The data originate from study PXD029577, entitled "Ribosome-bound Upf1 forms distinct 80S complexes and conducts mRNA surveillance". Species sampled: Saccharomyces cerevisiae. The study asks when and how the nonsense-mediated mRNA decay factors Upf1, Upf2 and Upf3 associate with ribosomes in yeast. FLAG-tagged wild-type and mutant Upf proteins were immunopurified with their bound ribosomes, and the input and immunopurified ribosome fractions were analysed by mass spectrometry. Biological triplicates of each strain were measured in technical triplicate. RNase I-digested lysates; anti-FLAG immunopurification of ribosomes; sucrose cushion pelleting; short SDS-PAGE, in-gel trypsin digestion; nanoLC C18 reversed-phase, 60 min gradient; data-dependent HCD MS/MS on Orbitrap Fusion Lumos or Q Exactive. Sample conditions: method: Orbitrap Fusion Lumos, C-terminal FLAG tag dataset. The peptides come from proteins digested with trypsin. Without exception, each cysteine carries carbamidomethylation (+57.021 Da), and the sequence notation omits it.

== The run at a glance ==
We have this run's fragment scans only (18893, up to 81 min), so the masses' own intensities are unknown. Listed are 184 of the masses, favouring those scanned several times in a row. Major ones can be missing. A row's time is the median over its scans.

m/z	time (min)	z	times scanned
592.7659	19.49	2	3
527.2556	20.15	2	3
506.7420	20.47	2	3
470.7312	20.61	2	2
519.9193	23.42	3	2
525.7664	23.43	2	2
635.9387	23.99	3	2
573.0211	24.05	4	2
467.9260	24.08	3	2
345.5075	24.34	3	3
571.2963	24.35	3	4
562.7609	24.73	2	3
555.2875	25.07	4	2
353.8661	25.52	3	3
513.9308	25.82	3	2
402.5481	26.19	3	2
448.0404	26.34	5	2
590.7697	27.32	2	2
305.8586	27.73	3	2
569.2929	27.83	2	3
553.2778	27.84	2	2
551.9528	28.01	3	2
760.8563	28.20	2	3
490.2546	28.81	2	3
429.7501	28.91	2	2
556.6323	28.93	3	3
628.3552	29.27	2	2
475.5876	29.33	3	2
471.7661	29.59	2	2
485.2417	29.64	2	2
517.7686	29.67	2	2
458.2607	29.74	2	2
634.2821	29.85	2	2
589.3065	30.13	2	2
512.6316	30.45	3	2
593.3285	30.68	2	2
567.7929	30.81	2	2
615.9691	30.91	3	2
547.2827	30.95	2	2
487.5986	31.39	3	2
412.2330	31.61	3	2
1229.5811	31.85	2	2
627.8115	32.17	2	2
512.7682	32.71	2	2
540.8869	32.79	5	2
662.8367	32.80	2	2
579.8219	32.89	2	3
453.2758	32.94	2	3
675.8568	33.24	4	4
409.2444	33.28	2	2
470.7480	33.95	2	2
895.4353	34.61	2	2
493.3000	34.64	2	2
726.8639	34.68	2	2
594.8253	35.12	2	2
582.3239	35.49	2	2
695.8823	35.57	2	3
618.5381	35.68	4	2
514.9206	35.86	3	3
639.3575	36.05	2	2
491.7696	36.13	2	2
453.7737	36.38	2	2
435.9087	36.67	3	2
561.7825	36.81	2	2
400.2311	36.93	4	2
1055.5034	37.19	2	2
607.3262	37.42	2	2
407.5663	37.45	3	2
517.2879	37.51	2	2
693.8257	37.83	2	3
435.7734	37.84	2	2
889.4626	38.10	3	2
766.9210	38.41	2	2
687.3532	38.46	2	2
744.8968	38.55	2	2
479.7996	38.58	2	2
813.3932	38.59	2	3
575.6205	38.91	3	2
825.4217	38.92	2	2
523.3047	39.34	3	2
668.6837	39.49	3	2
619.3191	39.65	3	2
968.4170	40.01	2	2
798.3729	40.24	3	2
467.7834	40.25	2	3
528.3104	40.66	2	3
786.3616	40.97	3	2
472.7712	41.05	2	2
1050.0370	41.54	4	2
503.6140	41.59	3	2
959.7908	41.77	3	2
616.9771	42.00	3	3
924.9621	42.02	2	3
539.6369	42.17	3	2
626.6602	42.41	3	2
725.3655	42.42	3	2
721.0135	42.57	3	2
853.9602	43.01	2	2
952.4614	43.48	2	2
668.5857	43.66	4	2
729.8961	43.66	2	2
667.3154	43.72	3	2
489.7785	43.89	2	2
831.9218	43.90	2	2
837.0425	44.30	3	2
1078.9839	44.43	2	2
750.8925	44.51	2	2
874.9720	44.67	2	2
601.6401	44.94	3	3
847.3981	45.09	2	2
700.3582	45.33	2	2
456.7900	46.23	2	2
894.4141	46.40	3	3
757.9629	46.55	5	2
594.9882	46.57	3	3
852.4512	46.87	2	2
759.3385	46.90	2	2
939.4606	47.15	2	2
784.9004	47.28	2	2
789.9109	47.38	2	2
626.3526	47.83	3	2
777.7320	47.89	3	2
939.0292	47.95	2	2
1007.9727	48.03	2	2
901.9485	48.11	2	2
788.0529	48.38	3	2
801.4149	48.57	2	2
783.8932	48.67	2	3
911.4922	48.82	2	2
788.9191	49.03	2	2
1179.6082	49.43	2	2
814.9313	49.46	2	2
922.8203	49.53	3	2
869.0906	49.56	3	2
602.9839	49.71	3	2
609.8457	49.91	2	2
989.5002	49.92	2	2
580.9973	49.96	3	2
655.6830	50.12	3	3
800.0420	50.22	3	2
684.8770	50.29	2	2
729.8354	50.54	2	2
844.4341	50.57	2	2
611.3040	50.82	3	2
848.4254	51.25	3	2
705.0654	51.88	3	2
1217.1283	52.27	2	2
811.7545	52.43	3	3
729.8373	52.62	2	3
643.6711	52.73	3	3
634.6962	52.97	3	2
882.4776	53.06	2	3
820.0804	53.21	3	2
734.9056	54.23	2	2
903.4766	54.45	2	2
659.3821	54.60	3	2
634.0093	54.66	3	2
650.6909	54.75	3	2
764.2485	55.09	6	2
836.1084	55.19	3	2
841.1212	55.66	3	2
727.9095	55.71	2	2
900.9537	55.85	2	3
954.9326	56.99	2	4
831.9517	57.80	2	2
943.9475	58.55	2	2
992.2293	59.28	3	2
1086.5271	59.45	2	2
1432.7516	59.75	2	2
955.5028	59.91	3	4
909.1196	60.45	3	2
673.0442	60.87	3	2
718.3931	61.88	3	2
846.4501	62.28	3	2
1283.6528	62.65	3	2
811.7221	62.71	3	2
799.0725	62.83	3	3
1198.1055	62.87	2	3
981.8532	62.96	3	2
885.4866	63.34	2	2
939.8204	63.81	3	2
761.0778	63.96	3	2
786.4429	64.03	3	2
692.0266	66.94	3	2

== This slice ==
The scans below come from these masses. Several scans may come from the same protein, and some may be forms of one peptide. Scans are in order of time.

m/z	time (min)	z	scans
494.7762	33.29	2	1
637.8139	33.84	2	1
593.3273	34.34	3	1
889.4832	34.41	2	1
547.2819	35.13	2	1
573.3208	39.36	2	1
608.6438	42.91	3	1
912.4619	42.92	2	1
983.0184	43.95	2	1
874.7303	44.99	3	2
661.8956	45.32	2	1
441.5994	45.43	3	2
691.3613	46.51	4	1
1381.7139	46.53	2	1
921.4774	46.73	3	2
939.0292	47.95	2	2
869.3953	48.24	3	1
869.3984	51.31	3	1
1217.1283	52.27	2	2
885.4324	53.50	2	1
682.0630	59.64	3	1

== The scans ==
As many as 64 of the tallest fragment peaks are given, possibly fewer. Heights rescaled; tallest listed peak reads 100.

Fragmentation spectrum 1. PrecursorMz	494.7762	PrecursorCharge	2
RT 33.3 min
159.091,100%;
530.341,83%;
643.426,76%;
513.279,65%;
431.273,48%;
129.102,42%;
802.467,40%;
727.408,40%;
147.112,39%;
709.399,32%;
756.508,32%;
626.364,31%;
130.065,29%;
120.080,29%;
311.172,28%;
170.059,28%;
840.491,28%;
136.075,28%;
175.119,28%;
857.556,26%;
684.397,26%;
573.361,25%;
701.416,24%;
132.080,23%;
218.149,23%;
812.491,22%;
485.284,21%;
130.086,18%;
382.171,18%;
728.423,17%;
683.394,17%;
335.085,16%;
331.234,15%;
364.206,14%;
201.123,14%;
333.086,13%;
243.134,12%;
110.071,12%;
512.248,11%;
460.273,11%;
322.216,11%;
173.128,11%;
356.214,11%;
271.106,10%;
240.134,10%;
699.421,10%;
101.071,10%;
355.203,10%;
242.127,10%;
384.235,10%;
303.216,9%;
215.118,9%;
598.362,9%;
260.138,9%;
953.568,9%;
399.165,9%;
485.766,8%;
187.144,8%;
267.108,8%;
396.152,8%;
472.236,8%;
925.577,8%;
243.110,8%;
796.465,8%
Peptide call: WTQLELAK, secure
Protein: Protein PDC2 (PDC2, P32896)
Ions assigned:
  101.07 imm Q
  129.10 y1-H2O
  130.09 y1-NH3
  147.11 y1
  159.09 imm W
  201.12 y2-NH3
  218.15 y2
  260.14 a2
  331.23 y3
  356.21 int LEL
  399.17 b3-NH3
  460.27 y4
  472.24 int TQLE
  485.77 parent-H2O(2+)
  512.25 b4-NH3
  573.36 y5
  684.40 y6-NH3
  701.42 y6
  802.47 y7

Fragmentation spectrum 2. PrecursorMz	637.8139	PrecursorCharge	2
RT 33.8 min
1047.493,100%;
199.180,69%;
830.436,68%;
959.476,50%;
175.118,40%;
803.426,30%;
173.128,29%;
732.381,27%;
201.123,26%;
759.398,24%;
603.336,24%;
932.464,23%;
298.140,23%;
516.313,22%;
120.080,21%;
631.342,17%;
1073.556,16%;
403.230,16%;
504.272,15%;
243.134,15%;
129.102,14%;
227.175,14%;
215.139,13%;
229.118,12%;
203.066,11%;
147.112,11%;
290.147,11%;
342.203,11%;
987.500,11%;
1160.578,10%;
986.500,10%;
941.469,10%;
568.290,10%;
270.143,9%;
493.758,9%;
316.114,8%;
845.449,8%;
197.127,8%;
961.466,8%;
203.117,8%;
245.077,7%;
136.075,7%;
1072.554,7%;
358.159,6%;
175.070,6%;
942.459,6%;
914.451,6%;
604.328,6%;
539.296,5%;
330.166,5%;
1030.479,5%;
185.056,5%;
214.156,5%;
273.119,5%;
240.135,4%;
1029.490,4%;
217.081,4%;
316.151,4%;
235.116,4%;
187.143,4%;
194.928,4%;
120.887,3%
Peptide call: DSLEAQDIIDR, secure
Protein: AP-1 complex subunit beta-1 (APL2, P36000)
Ions assigned:
  175.07 a2
  175.12 y1
  185.06 b2-H2O
  203.07 b2
  273.12 y2-NH3
  290.15 y2
  298.14 b3-H2O
  316.15 b3
  330.17 int SLE
  342.20 int DII
  403.23 y3
  516.31 y4
  631.34 y5
  759.40 y6
  830.44 y7
  941.47 y8-H2O
  942.46 y8-NH3
  959.48 y8
  1072.55 y9

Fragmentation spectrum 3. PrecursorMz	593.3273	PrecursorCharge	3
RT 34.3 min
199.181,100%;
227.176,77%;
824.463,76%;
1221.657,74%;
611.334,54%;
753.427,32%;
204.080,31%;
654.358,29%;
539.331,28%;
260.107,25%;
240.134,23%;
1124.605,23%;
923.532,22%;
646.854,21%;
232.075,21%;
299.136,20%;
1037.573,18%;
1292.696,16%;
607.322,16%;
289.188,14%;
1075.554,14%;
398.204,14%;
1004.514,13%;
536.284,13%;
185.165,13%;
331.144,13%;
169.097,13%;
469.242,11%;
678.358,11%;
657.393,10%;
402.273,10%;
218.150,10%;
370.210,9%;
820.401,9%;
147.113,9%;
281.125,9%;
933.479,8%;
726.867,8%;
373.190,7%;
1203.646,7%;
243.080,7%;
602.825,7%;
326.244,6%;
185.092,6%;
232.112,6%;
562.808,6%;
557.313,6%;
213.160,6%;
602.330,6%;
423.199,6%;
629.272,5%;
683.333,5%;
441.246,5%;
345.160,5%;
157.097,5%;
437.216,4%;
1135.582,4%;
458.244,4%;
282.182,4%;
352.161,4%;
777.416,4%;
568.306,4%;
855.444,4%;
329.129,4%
Peptide call: ILVCAPSNVAVDHLAAK, secure
Protein: ATP-dependent helicase NAM7 (NAM7, P30771)
Ions assigned:
  147.11 y1
  157.10 int PS-CO
  169.10 int AP
  185.09 int PS
  185.17 int LV-CO
  199.18 a2
  204.08 int CA-CO
  213.16 int LV
  218.15 y2
  227.18 b2
  232.08 int CA
  232.11 int VC-CO
  260.11 int VC
  281.13 int PSN-H2O
  289.19 y3
  299.14 int PSN
  326.24 b3
  329.13 int CAP
  331.14 int VCA
  352.16 int VDH
  373.19 int LVC
  398.20 int PSNV
  402.27 y4
  423.20 int AVDH
  437.22 int DHLA
  469.24 int PSNVA
  539.33 y5
  557.31 b5
  562.81 y11(2+)
  568.31 int PSNVAV
  602.33 y12-H2O(2+)
  602.83 y12-NH3(2+)
  611.33 y12(2+)
  646.85 y13(2+)
  654.36 b6
  726.87 y14(2+)
  753.43 y7
  824.46 y8
  855.44 b8
  923.53 y9
  1037.57 y10
  1124.61 b11
  1203.65 y12-H2O
  1221.66 y12
  1292.70 y13

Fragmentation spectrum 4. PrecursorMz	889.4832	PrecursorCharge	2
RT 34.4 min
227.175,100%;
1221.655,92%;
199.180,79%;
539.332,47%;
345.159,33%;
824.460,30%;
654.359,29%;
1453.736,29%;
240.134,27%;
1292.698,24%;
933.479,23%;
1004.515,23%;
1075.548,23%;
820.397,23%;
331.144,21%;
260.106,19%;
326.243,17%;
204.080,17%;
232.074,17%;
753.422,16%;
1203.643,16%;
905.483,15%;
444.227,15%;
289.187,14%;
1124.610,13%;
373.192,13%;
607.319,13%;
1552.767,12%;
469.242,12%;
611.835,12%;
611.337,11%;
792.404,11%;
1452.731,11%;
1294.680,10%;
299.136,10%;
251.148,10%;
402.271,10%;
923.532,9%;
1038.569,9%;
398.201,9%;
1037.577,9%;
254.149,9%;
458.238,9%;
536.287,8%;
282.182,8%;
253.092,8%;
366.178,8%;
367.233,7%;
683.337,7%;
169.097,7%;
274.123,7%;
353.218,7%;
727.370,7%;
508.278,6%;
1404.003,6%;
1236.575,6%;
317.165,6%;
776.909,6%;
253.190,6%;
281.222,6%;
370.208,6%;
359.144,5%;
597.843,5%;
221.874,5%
The same neutral mass as scan 3, in a different charge state and at about the same time. The peaks in common include scan 3's y5, y7, y8, y9, y10, y12, y12(2+) and y13.
Peptide call: ILVCAPSNVAVDHLAAK, secure
Protein: ATP-dependent helicase NAM7 (NAM7, P30771)
Ions assigned:
  169.10 int AP
  199.18 a2
  204.08 int CA-CO
  227.18 b2
  232.07 int CA
  251.15 int HL
  253.09 int DH
  260.11 int VC
  289.19 y3
  299.14 int PSN
  326.24 b3
  331.14 int VCA
  366.18 int DHL
  373.19 int LVC
  398.20 int PSNV
  402.27 y4
  444.23 int LVCA
  469.24 int PSNVA
  539.33 y5
  611.34 y12(2+)
  611.84 y12(2+) iso1
  654.36 b6
  753.42 y7
  824.46 y8
  923.53 y9
  1037.58 y10
  1124.61 b11
  1203.64 y12-H2O
  1221.66 y12
  1292.70 y13
  1452.73 y14

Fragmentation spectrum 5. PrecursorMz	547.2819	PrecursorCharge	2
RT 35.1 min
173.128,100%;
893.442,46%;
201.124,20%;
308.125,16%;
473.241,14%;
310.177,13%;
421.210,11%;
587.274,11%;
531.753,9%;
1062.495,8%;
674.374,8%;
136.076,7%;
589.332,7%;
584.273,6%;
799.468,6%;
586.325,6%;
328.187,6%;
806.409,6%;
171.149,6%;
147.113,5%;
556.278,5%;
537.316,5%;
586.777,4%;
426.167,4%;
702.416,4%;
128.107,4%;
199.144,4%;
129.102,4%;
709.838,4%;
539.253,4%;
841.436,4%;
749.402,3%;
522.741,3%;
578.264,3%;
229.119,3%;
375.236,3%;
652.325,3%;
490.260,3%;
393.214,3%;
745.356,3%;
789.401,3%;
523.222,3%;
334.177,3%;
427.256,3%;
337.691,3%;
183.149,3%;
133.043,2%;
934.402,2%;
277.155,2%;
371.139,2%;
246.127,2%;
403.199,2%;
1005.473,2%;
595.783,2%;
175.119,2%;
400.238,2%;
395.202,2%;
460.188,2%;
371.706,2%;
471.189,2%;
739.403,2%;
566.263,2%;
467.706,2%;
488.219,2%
Peptide call: SISGYLYYK, secure
Protein: ATP-dependent helicase NAM7 (NAM7, P30771)
Ions assigned:
  129.10 y1-H2O
  136.08 imm Y
  147.11 y1
  173.13 a2
  201.12 b2
  277.16 int YL
  308.13 int SGY
  310.18 y2
  334.18 int GYL
  421.21 int ISGY
  473.24 y3
  586.33 y4
  806.41 y6
  893.44 y7

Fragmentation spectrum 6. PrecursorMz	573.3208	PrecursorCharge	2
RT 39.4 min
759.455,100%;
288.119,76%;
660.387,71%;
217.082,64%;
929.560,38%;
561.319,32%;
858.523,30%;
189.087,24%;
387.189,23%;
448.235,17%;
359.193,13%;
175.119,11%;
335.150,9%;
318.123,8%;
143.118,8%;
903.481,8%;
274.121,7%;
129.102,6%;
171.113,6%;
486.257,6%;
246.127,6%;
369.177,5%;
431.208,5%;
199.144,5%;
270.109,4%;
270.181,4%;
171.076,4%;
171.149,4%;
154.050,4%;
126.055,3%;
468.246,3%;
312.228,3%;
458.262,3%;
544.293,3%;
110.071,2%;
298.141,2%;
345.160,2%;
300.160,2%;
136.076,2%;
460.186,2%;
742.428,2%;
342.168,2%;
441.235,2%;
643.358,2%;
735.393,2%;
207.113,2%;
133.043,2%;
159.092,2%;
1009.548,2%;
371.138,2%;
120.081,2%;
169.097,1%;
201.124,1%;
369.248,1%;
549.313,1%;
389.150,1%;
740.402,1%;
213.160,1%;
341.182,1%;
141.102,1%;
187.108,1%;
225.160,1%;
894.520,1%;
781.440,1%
Peptide call: SEAVVVLLCR, secure
Protein: ATP-dependent helicase NAM7 (NAM7, P30771)
Ions assigned:
  133.04 imm C(cam)
  143.12 int AV-CO
  171.11 int AV
  171.15 int VV-CO
  175.12 y1
  189.09 a2
  199.14 int VV
  213.16 int VL
  217.08 b2
  246.13 int LC-CO
  270.11 b3-H2O
  270.18 int AVV
  274.12 int LC
  288.12 b3
  312.23 int VVL
  318.12 y2-NH3
  335.15 y2
  359.19 a4
  369.18 b4-H2O
  369.25 int AVVV
  387.19 b4
  431.21 y3-NH3
  448.24 y3
  458.26 a5
  468.25 b5-H2O
  486.26 b5
  544.29 y4-NH3
  561.32 y4
  643.36 y5-NH3
  660.39 y5
  742.43 y6-NH3
  759.46 y6
  858.52 y7
  929.56 y8

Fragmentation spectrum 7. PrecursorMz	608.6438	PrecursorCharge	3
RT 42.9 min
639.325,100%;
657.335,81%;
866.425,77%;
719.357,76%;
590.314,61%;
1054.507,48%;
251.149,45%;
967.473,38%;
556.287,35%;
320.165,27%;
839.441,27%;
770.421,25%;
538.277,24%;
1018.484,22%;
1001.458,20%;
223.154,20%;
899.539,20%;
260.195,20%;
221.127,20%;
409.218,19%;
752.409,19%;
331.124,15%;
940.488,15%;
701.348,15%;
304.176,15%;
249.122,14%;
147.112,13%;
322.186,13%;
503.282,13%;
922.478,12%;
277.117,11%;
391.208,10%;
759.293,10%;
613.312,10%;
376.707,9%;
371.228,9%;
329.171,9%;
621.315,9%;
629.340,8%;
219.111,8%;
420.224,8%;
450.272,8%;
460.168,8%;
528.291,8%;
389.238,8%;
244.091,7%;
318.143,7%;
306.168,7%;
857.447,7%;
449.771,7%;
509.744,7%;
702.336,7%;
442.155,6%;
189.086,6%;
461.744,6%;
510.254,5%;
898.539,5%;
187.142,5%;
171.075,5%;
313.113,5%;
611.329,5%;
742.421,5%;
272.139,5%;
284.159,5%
Peptide call: HLASFTLSTFESNELK, secure
Protein: ATP-dependent helicase NAM7 (NAM7, P30771)
Ions assigned:
  147.11 y1
  171.08 int ST-H2O
  189.09 int ST
  221.13 int FT-CO
  223.15 a2
  244.09 int NE
  249.12 int FT
  251.15 b2
  260.20 y2
  277.12 int FE
  304.18 b3-H2O
  313.11 int ESN-H2O
  320.17 b6-H2O(2+)
  322.19 b3
  329.17 b6(2+)
  331.12 int ESN
  371.23 y3-H2O
  376.71 b7-H2O(2+)
  389.24 y3
  391.21 b4-H2O
  409.22 b4
  420.22 b8-H2O(2+)
  460.17 int ESNE
  503.28 y4
  528.29 a5
  538.28 b5-H2O
  556.29 b5
  590.31 y5
  629.34 a6
  639.33 b6-H2O
  657.34 b6
  701.35 y6-H2O
  702.34 y6-NH3
  719.36 y6
  742.42 a7
  752.41 b7-H2O
  770.42 b7
  839.44 b8-H2O
  857.45 b8
  866.43 y7
  940.49 b9-H2O
  967.47 y8
  1054.51 y9

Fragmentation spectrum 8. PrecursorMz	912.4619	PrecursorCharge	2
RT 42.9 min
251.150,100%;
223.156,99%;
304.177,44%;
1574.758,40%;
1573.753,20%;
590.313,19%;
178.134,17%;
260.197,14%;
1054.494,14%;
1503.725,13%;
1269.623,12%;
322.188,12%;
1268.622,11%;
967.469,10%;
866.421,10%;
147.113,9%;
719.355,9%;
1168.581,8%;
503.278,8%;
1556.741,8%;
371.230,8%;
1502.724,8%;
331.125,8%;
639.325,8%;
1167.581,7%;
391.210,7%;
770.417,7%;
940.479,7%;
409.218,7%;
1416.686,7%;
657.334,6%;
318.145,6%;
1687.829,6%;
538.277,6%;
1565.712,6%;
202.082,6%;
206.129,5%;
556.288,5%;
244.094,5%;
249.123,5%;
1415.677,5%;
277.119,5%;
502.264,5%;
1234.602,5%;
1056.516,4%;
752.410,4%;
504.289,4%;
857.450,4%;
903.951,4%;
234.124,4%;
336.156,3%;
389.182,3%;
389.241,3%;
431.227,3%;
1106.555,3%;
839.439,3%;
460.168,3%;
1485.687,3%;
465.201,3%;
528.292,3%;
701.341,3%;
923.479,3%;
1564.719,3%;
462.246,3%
Same neutral mass as scan 7, at another charge and at about the same time. The peaks in common include scan 7's y2, y3, y4, y5, y6, y7, y8 and y9.
Peptide call: HLASFTLSTFESNELK, secure
Protein: ATP-dependent helicase NAM7 (NAM7, P30771)
Ions assigned:
  147.11 y1
  202.08 int SN
  223.16 a2
  244.09 int NE
  249.12 int FT
  251.15 b2
  260.20 y2
  277.12 int FE
  304.18 b3-H2O
  318.15 int SFT-H2O
  322.19 b3
  331.13 int ESN
  336.16 int SFT
  371.23 y3-H2O
  389.24 y3
  391.21 b4-H2O
  409.22 b4
  460.17 int ESNE
  503.28 y4
  528.29 a5
  538.28 b5-H2O
  556.29 b5
  590.31 y5
  639.33 b6-H2O
  657.33 b6
  701.34 y6-H2O
  719.36 y6
  752.41 b7-H2O
  770.42 b7
  839.44 b8-H2O
  857.45 b8
  866.42 y7
  903.95 parent-NH3(2+)
  940.48 b9-H2O
  967.47 y8
  1054.49 y9
  1167.58 y10
  1168.58 y10 iso1
  1234.60 b11
  1268.62 y11
  1269.62 y11 iso1
  1485.69 y13-NH3
  1502.72 y13
  1503.73 y13 iso1
  1556.74 y14-NH3
  1564.72 b14
  1565.71 b14 iso1
  1573.75 y14

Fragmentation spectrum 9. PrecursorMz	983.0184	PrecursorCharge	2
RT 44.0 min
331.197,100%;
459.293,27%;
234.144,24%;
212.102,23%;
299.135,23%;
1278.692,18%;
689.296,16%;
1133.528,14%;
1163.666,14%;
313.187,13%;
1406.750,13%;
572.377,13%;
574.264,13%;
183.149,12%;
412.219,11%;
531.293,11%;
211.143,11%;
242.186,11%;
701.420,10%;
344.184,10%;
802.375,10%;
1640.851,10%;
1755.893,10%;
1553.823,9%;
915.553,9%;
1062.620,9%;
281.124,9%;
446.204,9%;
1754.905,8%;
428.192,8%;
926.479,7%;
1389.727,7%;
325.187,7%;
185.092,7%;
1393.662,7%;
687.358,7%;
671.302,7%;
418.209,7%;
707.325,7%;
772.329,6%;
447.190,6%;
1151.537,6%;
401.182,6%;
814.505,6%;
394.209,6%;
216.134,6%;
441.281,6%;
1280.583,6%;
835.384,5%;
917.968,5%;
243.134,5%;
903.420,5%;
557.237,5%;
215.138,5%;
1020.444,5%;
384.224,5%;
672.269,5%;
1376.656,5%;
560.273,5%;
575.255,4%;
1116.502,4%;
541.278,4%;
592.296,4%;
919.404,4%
Peptide call: LPNSFQDTFTLELKPSK, secure
Protein: ATP-dependent helicase NAM7 (NAM7, P30771)
Ions assigned:
  183.15 a2
  185.09 int PS
  211.14 b2
  212.10 int PN
  215.14 int TL
  216.13 y2-H2O
  234.14 y2
  242.19 int LK
  243.13 int LE
  281.12 int PNS-H2O
  299.14 int PNS
  313.19 y3-H2O
  325.19 b3
  331.20 y3
  344.18 int TLE
  384.22 a4
  394.21 b4-H2O
  412.22 b4
  441.28 y4-H2O
  446.20 int PNSF
  459.29 y4
  541.28 b5-H2O
  572.38 y5
  574.26 int PNSFQ
  701.42 y6
  802.38 b7
  814.51 y7
  903.42 b8
  915.55 y8
  917.97 y16-NH3(2+)
  926.48 y16(2+)
  1062.62 y9
  1133.53 b10-H2O
  1151.54 b10
  1163.67 y10
  1278.69 y11
  1389.73 y12-NH3
  1393.66 b12
  1406.75 y12
  1553.82 y13
  1640.85 y14
  1754.91 y15

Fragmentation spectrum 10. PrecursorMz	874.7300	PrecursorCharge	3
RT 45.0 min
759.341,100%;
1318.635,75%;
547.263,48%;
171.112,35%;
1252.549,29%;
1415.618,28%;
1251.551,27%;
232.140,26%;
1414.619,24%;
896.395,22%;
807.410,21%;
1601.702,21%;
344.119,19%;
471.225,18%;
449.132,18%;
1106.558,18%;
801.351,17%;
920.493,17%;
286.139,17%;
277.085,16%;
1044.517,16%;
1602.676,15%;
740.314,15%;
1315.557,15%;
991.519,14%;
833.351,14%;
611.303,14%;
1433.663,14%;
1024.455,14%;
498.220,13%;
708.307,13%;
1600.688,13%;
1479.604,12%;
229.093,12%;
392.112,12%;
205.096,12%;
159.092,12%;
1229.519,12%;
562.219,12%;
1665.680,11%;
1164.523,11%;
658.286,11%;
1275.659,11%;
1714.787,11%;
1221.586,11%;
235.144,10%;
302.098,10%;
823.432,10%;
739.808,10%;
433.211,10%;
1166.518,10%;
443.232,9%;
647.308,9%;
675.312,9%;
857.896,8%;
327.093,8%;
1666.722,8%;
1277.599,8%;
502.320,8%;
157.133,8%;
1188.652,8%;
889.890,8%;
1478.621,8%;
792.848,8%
Peptide call: VAIGDEM(+15.99)ILWYSGM(+15.99)QHPDWEGR, probable
Protein: ATP-dependent helicase NAM7 (NAM7, P30771)
Ions assigned:
  159.09 imm W
  171.11 b2
  232.14 y2
  286.14 int IGD
  302.10 int GDE
  392.11 int DEM(+15.99)
  449.13 int GDEM(+15.99)
  547.26 y4
  658.29 y11(2+)
  739.81 y12(2+)
  740.31 y12(2+) iso1
  759.34 y6
  896.40 y7
  1024.46 y8
  1164.52 y10-CH4SO
  1251.55 y11-CH4SO
  1252.55 y11-CH4SO iso1
  1315.56 y11
  1414.62 y12-CH4SO
  1415.62 y12-CH4SO iso1
  1433.66 b13-H2O
  1478.62 y12
  1600.69 y13-CH4SO
  1601.70 y13-CH4SO iso1

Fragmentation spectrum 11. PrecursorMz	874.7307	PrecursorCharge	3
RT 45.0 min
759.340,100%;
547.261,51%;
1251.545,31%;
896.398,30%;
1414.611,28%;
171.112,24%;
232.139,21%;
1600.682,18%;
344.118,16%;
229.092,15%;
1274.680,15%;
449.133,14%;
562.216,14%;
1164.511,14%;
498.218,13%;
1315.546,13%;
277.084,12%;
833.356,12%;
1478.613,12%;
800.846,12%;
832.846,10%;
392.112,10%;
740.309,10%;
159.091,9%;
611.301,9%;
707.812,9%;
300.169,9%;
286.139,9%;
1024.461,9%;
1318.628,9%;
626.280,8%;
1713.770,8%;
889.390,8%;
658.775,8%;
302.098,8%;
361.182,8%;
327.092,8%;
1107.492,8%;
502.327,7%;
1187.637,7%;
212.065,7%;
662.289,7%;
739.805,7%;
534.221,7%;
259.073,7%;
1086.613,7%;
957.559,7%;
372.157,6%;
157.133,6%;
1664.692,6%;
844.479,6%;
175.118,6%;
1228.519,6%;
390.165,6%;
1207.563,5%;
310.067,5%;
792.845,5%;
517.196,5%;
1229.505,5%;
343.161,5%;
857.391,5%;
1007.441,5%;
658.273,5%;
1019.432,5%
Same precursor as scan 10 and at about the same time. Recurring here: that scan's y4, y6, y7, y8, y11, y11(2+), y12 and y12(2+).
Peptide call: VAIGDEM(+15.99)ILWYSGM(+15.99)QHPDWEGR, secure
Protein: ATP-dependent helicase NAM7 (NAM7, P30771)
Ions assigned:
  159.09 imm W
  171.11 b2
  175.12 y1
  232.14 y2
  259.07 int EM(+15.99)-H2O
  277.08 int EM(+15.99)
  286.14 int IGD
  300.17 int LW
  302.10 int GDE
  361.18 y3
  372.16 int EM(+15.99)I-H2O
  390.17 int EM(+15.99)I
  392.11 int DEM(+15.99)
  449.13 int GDEM(+15.99)
  547.26 y4
  626.28 y11-CH4SO(2+)
  658.27 y11(2+)
  658.78 y11(2+) iso1
  662.29 y5
  707.81 y12-CH4SO(2+)
  739.81 y12(2+)
  740.31 y12(2+) iso1
  759.34 y6
  800.85 y13-CH4SO(2+)
  832.85 y13(2+)
  857.39 y14-CH4SO(2+)
  889.39 y14(2+)
  896.40 y7
  1007.44 y8-NH3
  1019.43 y16(2+)
  1024.46 y8
  1107.49 y9-CH4SO
  1164.51 y10-CH4SO
  1228.52 y10
  1251.55 y11-CH4SO
  1315.55 y11
  1414.61 y12-CH4SO
  1478.61 y12
  1600.68 y13-CH4SO
  1664.69 y13
  1713.77 y14-CH4SO

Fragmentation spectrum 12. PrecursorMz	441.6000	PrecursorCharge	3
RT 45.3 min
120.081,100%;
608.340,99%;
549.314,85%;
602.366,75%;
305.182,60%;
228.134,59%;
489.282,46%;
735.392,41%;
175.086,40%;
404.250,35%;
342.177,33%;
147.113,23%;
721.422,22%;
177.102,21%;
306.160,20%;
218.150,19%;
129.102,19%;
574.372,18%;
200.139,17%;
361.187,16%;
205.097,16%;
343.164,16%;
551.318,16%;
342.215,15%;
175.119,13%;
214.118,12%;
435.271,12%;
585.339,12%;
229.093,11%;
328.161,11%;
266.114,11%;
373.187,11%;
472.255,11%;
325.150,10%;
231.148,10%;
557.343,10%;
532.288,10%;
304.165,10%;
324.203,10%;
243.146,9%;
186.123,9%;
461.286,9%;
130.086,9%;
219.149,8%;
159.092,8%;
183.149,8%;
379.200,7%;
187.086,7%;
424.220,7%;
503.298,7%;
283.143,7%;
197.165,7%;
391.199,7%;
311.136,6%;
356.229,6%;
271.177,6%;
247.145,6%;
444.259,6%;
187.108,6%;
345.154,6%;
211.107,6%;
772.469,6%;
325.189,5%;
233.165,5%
Peptide call: KNVFLLGFVSAK, secure
Protein: ATP-dependent helicase NAM7 (NAM7, P30771)
Ions assigned:
  120.08 imm F
  129.10 y1-H2O
  130.09 y1-NH3
  147.11 y1
  177.10 int GF-CO
  186.12 int NV-CO
  187.11 int VS
  200.14 y2-H2O
  205.10 int GF
  214.12 int NV
  218.15 y2
  219.15 int VF-CO
  243.15 b2
  247.15 int VF
  304.17 int GFV
  305.18 y3
  324.20 b3-H2O
  325.19 b3-NH3
  342.22 b3
  361.19 int NVF
  391.20 int GFVS
  404.25 y4
  461.29 a4
  472.26 b4-NH3
  489.28 b4
  551.32 y5
  574.37 a5
  585.34 b5-NH3
  602.37 b5
  608.34 y6
  721.42 y7
  772.47 b7

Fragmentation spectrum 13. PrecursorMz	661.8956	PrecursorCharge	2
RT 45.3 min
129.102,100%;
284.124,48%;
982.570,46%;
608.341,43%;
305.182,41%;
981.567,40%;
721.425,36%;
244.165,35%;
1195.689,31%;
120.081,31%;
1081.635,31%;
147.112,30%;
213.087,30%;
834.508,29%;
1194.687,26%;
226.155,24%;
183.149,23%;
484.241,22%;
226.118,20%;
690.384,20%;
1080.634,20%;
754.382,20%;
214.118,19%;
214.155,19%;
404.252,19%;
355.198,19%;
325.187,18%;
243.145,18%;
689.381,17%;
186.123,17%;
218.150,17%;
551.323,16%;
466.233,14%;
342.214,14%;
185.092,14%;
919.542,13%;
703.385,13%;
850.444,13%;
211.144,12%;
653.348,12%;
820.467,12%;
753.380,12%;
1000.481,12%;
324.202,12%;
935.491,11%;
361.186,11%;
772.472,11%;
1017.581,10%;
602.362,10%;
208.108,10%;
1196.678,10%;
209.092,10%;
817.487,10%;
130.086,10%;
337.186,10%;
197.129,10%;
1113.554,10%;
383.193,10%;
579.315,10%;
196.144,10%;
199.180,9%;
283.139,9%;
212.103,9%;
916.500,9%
Same neutral mass as scan 12, at another charge and at about the same time. The peaks in common include scan 12's b7, y1, y2, y3, y4, y5, y6 and y7.
Peptide call: KNVFLLGFVSAK, secure
Protein: ATP-dependent helicase NAM7 (NAM7, P30771)
Ions assigned:
  120.08 imm F
  129.10 y1-H2O
  130.09 y1-NH3
  147.11 y1
  218.15 y2
  226.12 b2-NH3
  243.15 b2
  305.18 y3
  324.20 b3-H2O
  325.19 b3-NH3
  342.21 b3
  361.19 int NVF
  404.25 y4
  551.32 y5
  602.36 b5
  608.34 y6
  721.43 y7
  772.47 b7
  817.49 y8-NH3
  834.51 y8
  919.54 b8
  1194.69 y11
  1195.69 y11 iso1

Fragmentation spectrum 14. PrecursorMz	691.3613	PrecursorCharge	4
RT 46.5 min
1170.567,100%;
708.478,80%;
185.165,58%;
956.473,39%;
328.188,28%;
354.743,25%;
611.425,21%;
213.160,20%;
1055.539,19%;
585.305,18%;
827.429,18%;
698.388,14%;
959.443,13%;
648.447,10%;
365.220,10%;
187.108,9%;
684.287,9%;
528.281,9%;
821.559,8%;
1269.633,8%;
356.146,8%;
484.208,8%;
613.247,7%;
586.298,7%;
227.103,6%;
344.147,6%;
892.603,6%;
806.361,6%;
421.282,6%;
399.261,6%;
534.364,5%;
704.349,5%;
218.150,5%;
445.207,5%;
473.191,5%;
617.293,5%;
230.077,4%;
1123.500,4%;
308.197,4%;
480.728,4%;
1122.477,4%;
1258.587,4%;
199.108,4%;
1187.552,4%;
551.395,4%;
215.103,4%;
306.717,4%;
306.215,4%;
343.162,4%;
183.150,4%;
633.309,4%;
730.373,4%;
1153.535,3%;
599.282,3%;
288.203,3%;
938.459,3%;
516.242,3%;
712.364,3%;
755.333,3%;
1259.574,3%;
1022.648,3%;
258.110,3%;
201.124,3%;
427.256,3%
Peptide call: SNKDATINDIDAPEEQEAIPPLLLR, secure
Protein: ATP-dependent helicase NAM7 (NAM7, P30771)
Ions assigned:
  288.20 y2
  306.22 y5(2+)
  308.20 int IPP
  343.16 int IND
  344.15 int DID
  354.74 y6(2+)
  356.15 int PEE
  421.28 int IPPL
  445.21 b4
  484.21 int PEEQ
  516.24 b5
  534.36 int PPLLL
  599.28 b6-H2O
  611.43 y5
  613.25 int PEEQE
  617.29 b6
  684.29 int PEEQEA
  708.48 y6
  712.36 b7-H2O
  730.37 b7
  821.56 y7
  892.60 y8
  959.44 b9
  1187.55 b11
  1258.59 b12

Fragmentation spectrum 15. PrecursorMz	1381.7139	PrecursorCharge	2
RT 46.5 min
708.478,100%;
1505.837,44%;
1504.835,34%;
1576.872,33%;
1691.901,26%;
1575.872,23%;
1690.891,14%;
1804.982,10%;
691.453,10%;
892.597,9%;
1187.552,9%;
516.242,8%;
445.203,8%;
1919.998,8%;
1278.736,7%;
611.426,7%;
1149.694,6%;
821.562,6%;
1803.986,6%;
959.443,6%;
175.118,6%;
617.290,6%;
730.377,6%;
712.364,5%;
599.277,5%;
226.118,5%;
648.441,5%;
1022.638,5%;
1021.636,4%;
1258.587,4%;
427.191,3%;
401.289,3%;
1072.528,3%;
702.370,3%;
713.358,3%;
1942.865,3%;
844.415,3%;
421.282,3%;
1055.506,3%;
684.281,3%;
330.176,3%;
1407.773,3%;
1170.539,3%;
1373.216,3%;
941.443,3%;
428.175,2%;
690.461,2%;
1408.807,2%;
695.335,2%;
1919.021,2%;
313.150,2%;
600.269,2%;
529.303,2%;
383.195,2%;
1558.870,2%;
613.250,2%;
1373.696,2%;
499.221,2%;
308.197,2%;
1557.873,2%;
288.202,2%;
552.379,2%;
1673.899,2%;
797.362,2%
Same neutral mass as scan 14, in a different charge state and at about the same time. Recurring here: scan 14's b9, b11, b12, y2, y5, y6, y7 and y8.
Peptide call: SNKDATINDIDAPEEQEAIPPLLLR, secure
Protein: ATP-dependent helicase NAM7 (NAM7, P30771)
Ions assigned:
  175.12 y1
  288.20 y2
  308.20 int IPP
  313.15 b3-NH3
  330.18 b3
  401.29 y3
  421.28 int IPPL
  427.19 b4-H2O
  428.18 b4-NH3
  445.20 b4
  499.22 b5-NH3
  516.24 b5
  599.28 b6-H2O
  600.27 b6-NH3
  611.43 y5
  617.29 b6
  684.28 int PEEQEA
  691.45 y6-NH3
  708.48 y6
  712.36 b7-H2O
  730.38 b7
  821.56 y7
  844.42 b8
  892.60 y8
  941.44 b9-H2O
  959.44 b9
  1021.64 y9
  1022.64 y9 iso1
  1055.51 b10-NH3
  1072.53 b10
  1149.69 y10
  1170.54 b11-NH3
  1187.55 b11
  1258.59 b12
  1278.74 y11
  1373.22 parent-NH3(2+)
  1407.77 y12
  1504.84 y13
  1505.84 y13 iso1
  1557.87 y14-H2O
  1558.87 y14-NH3
  1575.87 y14
  1576.87 y14 iso1
  1673.90 y15-NH3
  1690.89 y15
  1691.90 y15 iso1
  1803.99 y16
  1804.98 y16 iso1
  1919.02 y17

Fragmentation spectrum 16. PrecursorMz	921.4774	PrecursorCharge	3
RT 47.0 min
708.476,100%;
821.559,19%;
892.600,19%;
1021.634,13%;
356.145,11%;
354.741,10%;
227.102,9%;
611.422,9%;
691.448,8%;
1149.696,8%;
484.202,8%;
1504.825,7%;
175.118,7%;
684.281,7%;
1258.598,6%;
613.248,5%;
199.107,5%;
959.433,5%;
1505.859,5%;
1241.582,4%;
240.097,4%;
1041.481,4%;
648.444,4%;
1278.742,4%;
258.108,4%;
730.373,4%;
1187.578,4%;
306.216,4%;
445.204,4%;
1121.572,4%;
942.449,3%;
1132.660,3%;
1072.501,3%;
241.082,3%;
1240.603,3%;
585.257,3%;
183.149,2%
Same neutral mass as scan 15, at another charge and at about the same time. The peaks in common include scan 15's y5, y6, y7, y8, y9, y10, y11 and y13.
Peptide call: SNKDATINDIDAPEEQEAIPPLLLR, secure
Protein: ATP-dependent helicase NAM7 (NAM7, P30771)
Ions assigned:
  175.12 y1
  199.11 int PE-CO
  227.10 int PE
  240.10 int EQ-H2O
  258.11 int EQ
  306.22 y5(2+)
  354.74 y6(2+)
  356.15 int PEE
  445.20 b4
  484.20 int PEEQ
  611.42 y5
  613.25 int PEEQE
  684.28 int PEEQEA
  691.45 y6-NH3
  708.48 y6
  730.37 b7
  821.56 y7
  892.60 y8
  959.43 b9
  1021.63 y9
  1132.66 y10-NH3
  1149.70 y10
  1258.60 b12
  1278.74 y11
  1504.83 y13

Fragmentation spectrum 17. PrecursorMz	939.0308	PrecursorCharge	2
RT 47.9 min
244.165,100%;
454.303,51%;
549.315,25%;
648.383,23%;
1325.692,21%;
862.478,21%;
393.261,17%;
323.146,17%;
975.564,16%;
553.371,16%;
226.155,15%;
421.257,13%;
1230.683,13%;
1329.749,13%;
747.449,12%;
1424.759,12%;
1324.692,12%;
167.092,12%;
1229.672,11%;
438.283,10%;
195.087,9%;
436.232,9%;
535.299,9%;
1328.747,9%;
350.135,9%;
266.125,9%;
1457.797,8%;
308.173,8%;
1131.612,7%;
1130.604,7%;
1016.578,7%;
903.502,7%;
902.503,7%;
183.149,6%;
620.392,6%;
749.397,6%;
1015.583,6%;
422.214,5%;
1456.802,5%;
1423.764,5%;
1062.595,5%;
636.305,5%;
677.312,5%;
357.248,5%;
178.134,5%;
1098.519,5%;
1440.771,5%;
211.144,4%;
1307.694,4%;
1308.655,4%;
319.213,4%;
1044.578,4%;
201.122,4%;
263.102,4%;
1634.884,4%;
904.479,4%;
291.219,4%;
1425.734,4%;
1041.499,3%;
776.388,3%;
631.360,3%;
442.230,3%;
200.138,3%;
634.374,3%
Peptide call: ILGHQVVDISFDVPLPK, secure
Protein: ATP-dependent helicase NAM7 (NAM7, P30771)
Ions assigned:
  167.09 int GH-CO
  183.15 int PL-CO
  195.09 int GH
  201.12 int IS
  211.14 int PL
  226.16 y2-H2O
  244.17 y2
  263.10 int FD
  266.13 int HQ
  308.17 int LGH
  323.15 int GHQ
  350.14 int SFD
  357.25 y3
  393.26 a4
  421.26 b4
  422.21 int GHQV
  436.23 int LGHQ
  442.23 int QVVD
  454.30 y4
  549.32 b5
  553.37 y5
  620.39 a6
  631.36 b6-NH3
  648.38 b6
  747.45 b7
  862.48 b8
  902.50 y8
  903.50 y8 iso1
  975.56 b9
  1015.58 y9
  1016.58 y9 iso1
  1044.58 b10-H2O
  1062.60 b10
  1130.60 y10
  1131.61 y10 iso1
  1229.67 y11
  1230.68 y11 iso1
  1324.69 b12
  1328.75 y12
  1329.75 y12 iso1
  1423.76 b13
  1456.80 y13
  1457.80 y13 iso1

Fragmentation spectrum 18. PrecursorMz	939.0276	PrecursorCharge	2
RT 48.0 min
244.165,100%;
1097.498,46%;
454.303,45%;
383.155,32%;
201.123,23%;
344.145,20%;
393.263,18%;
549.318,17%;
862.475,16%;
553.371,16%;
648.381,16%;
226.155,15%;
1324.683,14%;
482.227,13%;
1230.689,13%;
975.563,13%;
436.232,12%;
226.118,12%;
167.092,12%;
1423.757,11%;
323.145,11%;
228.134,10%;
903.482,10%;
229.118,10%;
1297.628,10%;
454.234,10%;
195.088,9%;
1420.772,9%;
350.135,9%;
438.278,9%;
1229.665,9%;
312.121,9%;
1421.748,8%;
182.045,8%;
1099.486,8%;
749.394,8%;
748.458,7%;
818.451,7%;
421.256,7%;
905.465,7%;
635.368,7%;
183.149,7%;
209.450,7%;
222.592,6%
The same precursor as scan 17 and at about the same time. The peaks in common include that scan's b6, b8, b9, b12, b13, y2, y4 and y5.
Peptide call: ILGHQVVDISFDVPLPK, secure
Protein: ATP-dependent helicase NAM7 (NAM7, P30771)
Ions assigned:
  226.16 y2-H2O
  244.17 y2
  323.15 int GHQ
  350.14 int SFD
  393.26 a4
  421.26 b4
  436.23 int LGHQ
  454.30 y4
  549.32 b5
  553.37 y5
  648.38 b6
  862.48 b8
  975.56 b9
  1324.68 b12
  1423.76 b13

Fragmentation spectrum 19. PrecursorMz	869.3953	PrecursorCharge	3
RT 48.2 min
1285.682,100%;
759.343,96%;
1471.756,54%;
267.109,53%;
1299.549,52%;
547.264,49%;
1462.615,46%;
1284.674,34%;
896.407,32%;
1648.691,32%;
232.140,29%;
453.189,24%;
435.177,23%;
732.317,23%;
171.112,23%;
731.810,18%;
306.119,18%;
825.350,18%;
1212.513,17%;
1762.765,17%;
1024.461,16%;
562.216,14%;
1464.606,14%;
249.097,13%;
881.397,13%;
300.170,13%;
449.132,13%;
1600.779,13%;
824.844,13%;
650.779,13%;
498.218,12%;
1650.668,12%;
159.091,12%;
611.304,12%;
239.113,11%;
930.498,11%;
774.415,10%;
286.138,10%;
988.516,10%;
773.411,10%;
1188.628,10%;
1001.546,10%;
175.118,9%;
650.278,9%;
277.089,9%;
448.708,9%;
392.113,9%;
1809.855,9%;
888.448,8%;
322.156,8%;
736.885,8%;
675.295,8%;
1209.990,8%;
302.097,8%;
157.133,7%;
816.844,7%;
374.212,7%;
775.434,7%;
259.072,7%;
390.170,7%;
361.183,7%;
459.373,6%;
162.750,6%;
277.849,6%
Compared with scan 10, the neutral mass is about 16.00 Da lighter. Recurring here: that scan's b2, y2, y4, y6, y7 and y8. Shifted by that mass, divided by the ion's charge: that scan's y11 to 1299.55, y11(2+) to 650.28, y12 to 1462.62, y12(2+) to 731.81.
Peptide call: VAIGDEM(+15.99)ILWYSGMQHPDWEGR, secure
Protein: ATP-dependent helicase NAM7 (NAM7, P30771)
Ions assigned:
  159.09 imm W
  171.11 b2
  175.12 y1
  232.14 y2
  286.14 int IGD
  300.17 int LW
  302.10 int GDE
  361.18 y3
  374.21 int M(+15.99)IL
  390.17 int EM(+15.99)I
  392.11 int DEM(+15.99)
  448.71 y7(2+)
  449.13 int GDEM(+15.99)
  547.26 y4
  650.28 y11(2+)
  650.78 y11(2+) iso1
  731.81 y12(2+)
  732.32 b7
  759.34 y6
  824.84 y13(2+)
  825.35 y13(2+) iso1
  881.40 y14(2+)
  896.41 y7
  1024.46 y8
  1212.51 y10
  1299.55 y11
  1462.62 y12
  1648.69 y13

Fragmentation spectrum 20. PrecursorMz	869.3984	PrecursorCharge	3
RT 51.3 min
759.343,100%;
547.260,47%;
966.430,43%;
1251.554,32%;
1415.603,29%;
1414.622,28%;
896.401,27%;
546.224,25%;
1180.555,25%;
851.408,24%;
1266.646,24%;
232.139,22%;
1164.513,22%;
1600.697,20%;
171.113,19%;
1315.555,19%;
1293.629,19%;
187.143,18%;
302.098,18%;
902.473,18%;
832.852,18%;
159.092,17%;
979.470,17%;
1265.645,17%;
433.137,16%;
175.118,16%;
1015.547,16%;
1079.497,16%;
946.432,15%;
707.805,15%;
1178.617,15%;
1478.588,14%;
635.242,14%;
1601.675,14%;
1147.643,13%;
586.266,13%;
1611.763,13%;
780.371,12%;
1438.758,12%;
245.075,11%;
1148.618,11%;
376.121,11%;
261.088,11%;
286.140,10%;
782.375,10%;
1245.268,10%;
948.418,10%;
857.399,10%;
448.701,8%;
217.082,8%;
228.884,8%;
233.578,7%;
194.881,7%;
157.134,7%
The same precursor as scan 19, but 3 min later. A modification may sit on another residue here, which would move the fragments between the two sites. The peaks in common include scan 19's b2, y1, y2, y4, y6, y7 and y7(2+).
Peptide call: VAIGDEMILWYSGM(+15.99)QHPDWEGR, probable
Protein: ATP-dependent helicase NAM7 (NAM7, P30771)
Ions assigned:
  159.09 imm W
  171.11 b2
  175.12 y1
  232.14 y2
  286.14 int IGD
  302.10 int GDE
  433.14 int GDEM
  448.70 y7(2+)
  547.26 y4
  759.34 y6
  832.85 y13(2+)
  896.40 y7
  1164.51 y10-CH4SO
  1251.55 y11-CH4SO
  1315.56 y11
  1478.59 y12
  1600.70 y13-CH4SO

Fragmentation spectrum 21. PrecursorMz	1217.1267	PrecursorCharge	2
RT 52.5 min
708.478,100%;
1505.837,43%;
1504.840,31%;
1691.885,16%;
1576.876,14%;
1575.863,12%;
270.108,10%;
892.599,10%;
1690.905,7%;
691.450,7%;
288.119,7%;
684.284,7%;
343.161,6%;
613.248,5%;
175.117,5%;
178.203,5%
Relative to scan 16, this peptide measures about 329.17 Da lighter. Shared peaks include scan 16's y1, y6, y8 and y13.
Peptide call: DATINDIDAPEEQEAIPPLLLR, probable
Protein: ATP-dependent helicase NAM7 (NAM7, P30771)
Ions assigned:
  175.12 y1
  270.11 b3-H2O
  288.12 b3
  343.16 int IND
  613.25 b6-NH3
  684.28 int PEEQEA
  691.45 y6-NH3
  708.48 y6
  892.60 y8
  1504.84 y13
  1505.84 y13 iso1
  1575.86 y14
  1576.88 y14 iso1
  1690.91 y15

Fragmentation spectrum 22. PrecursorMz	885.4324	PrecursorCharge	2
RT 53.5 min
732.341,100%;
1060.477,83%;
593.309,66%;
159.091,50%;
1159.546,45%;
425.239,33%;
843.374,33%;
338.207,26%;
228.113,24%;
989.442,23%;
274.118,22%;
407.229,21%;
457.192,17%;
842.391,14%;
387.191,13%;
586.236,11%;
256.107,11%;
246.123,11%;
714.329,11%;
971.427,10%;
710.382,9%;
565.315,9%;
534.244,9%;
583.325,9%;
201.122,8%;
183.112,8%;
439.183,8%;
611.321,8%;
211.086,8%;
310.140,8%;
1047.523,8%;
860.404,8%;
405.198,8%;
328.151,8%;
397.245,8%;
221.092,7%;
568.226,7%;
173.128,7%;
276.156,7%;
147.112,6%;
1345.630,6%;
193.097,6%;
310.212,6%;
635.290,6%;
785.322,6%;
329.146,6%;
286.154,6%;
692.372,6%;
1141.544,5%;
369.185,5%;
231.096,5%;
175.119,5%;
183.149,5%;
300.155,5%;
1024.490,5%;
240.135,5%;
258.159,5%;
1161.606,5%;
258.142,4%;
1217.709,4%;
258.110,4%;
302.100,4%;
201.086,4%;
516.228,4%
Peptide call: (-17.03)-QLLSWVAEQPTEEEK, secure
Protein: ATP-dependent helicase NAM7 (NAM7, P30771)
Ions assigned:
  147.11 y1
  159.09 imm W
  173.13 int LS-CO
  183.11 int LS-H2O
  201.09 int AE
  201.12 int LS
  231.10 int TE
  246.12 int SW-CO
  256.11 int SW-H2O
  258.11 int EQ
  258.14 y2-H2O
  258.16 int WV-CO
  274.12 int SW
  276.16 y2
  286.15 int WV
  300.16 int VAE
  310.14 int PTE-H2O
  310.21 a3
  328.15 int PTE
  329.15 int AEQ
  338.21 b3
  387.19 y3-H2O
  397.25 a4
  405.20 y3
  407.23 b4-H2O
  425.24 b4
  457.19 int PTEE
  516.23 y4-H2O
  534.24 y4
  583.33 a5
  586.24 int PTEEE
  593.31 b5-H2O
  611.32 b5
  635.29 y5
  692.37 b6-H2O
  710.38 b6
  714.33 y6-H2O
  732.34 y6
  842.39 y7-H2O
  843.37 y7-NH3
  860.40 y7
  971.43 y8-H2O
  989.44 y8
  1060.48 y9
  1141.54 y10-H2O
  1159.55 y10
  1345.63 y11

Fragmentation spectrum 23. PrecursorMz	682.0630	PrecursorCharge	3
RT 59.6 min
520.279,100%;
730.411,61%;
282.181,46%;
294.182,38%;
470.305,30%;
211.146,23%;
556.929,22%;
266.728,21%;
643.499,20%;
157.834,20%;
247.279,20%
Peptide call: VSLVAVPLAYSTLPIPEFK, uncertain
Protein: Pre-mRNA-splicing factor CEF1 (CEF1, Q03654), if the peptide is right
Ions assigned:
  211.15 int PL
  282.18 b3-H2O
  294.18 y2
  470.31 b5
  520.28 y4
  730.41 y6

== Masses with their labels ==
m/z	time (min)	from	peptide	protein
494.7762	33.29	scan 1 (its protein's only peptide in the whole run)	WTQLELAK	PDC2 (rests on one peptide)
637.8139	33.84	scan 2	DSLEAQDIIDR	APL2
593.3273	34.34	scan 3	ILVCAPSNVAVDHLAAK	NAM7
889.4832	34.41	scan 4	ILVCAPSNVAVDHLAAK	NAM7
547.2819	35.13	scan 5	SISGYLYYK	NAM7
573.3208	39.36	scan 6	SEAVVVLLCR	NAM7
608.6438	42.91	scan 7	HLASFTLSTFESNELK	NAM7
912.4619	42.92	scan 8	HLASFTLSTFESNELK	NAM7
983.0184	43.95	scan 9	LPNSFQDTFTLELKPSK	NAM7
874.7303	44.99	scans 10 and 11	VAIGDEM(+15.99)ILWYSGM(+15.99)QHPDWEGR	NAM7
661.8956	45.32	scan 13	KNVFLLGFVSAK	NAM7
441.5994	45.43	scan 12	KNVFLLGFVSAK	NAM7
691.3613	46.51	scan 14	SNKDATINDIDAPEEQEAIPPLLLR	NAM7
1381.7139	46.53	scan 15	SNKDATINDIDAPEEQEAIPPLLLR	NAM7
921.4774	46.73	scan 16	SNKDATINDIDAPEEQEAIPPLLLR	NAM7
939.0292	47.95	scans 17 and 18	ILGHQVVDISFDVPLPK	NAM7
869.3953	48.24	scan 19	VAIGDEM(+15.99)ILWYSGMQHPDWEGR	NAM7
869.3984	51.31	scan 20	VAIGDEMILWYSGM(+15.99)QHPDWEGR	NAM7
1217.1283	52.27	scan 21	DATINDIDAPEEQEAIPPLLLR	NAM7
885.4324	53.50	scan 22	(-17.03)-QLLSWVAEQPTEEEK	NAM7
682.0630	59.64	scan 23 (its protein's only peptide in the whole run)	VSLVAVPLAYSTLPIPEFK (uncertain)	CEF1, if the peptide is right (rests on one peptide)

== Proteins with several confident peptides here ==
- Scans 3, 4, 5, 6, 7, 8, 9, 10, 11, 12, 13, 14, 15, 16, 17, 18, 19, 20, 21 and 22: 11 peptides of ATP-dependent helicase NAM7 (NAM7, P30771). These scans cover residues 128-149, 173-187, 207-231, 277-314, 320-336, 374-399 and 455-471 of its 971 residues.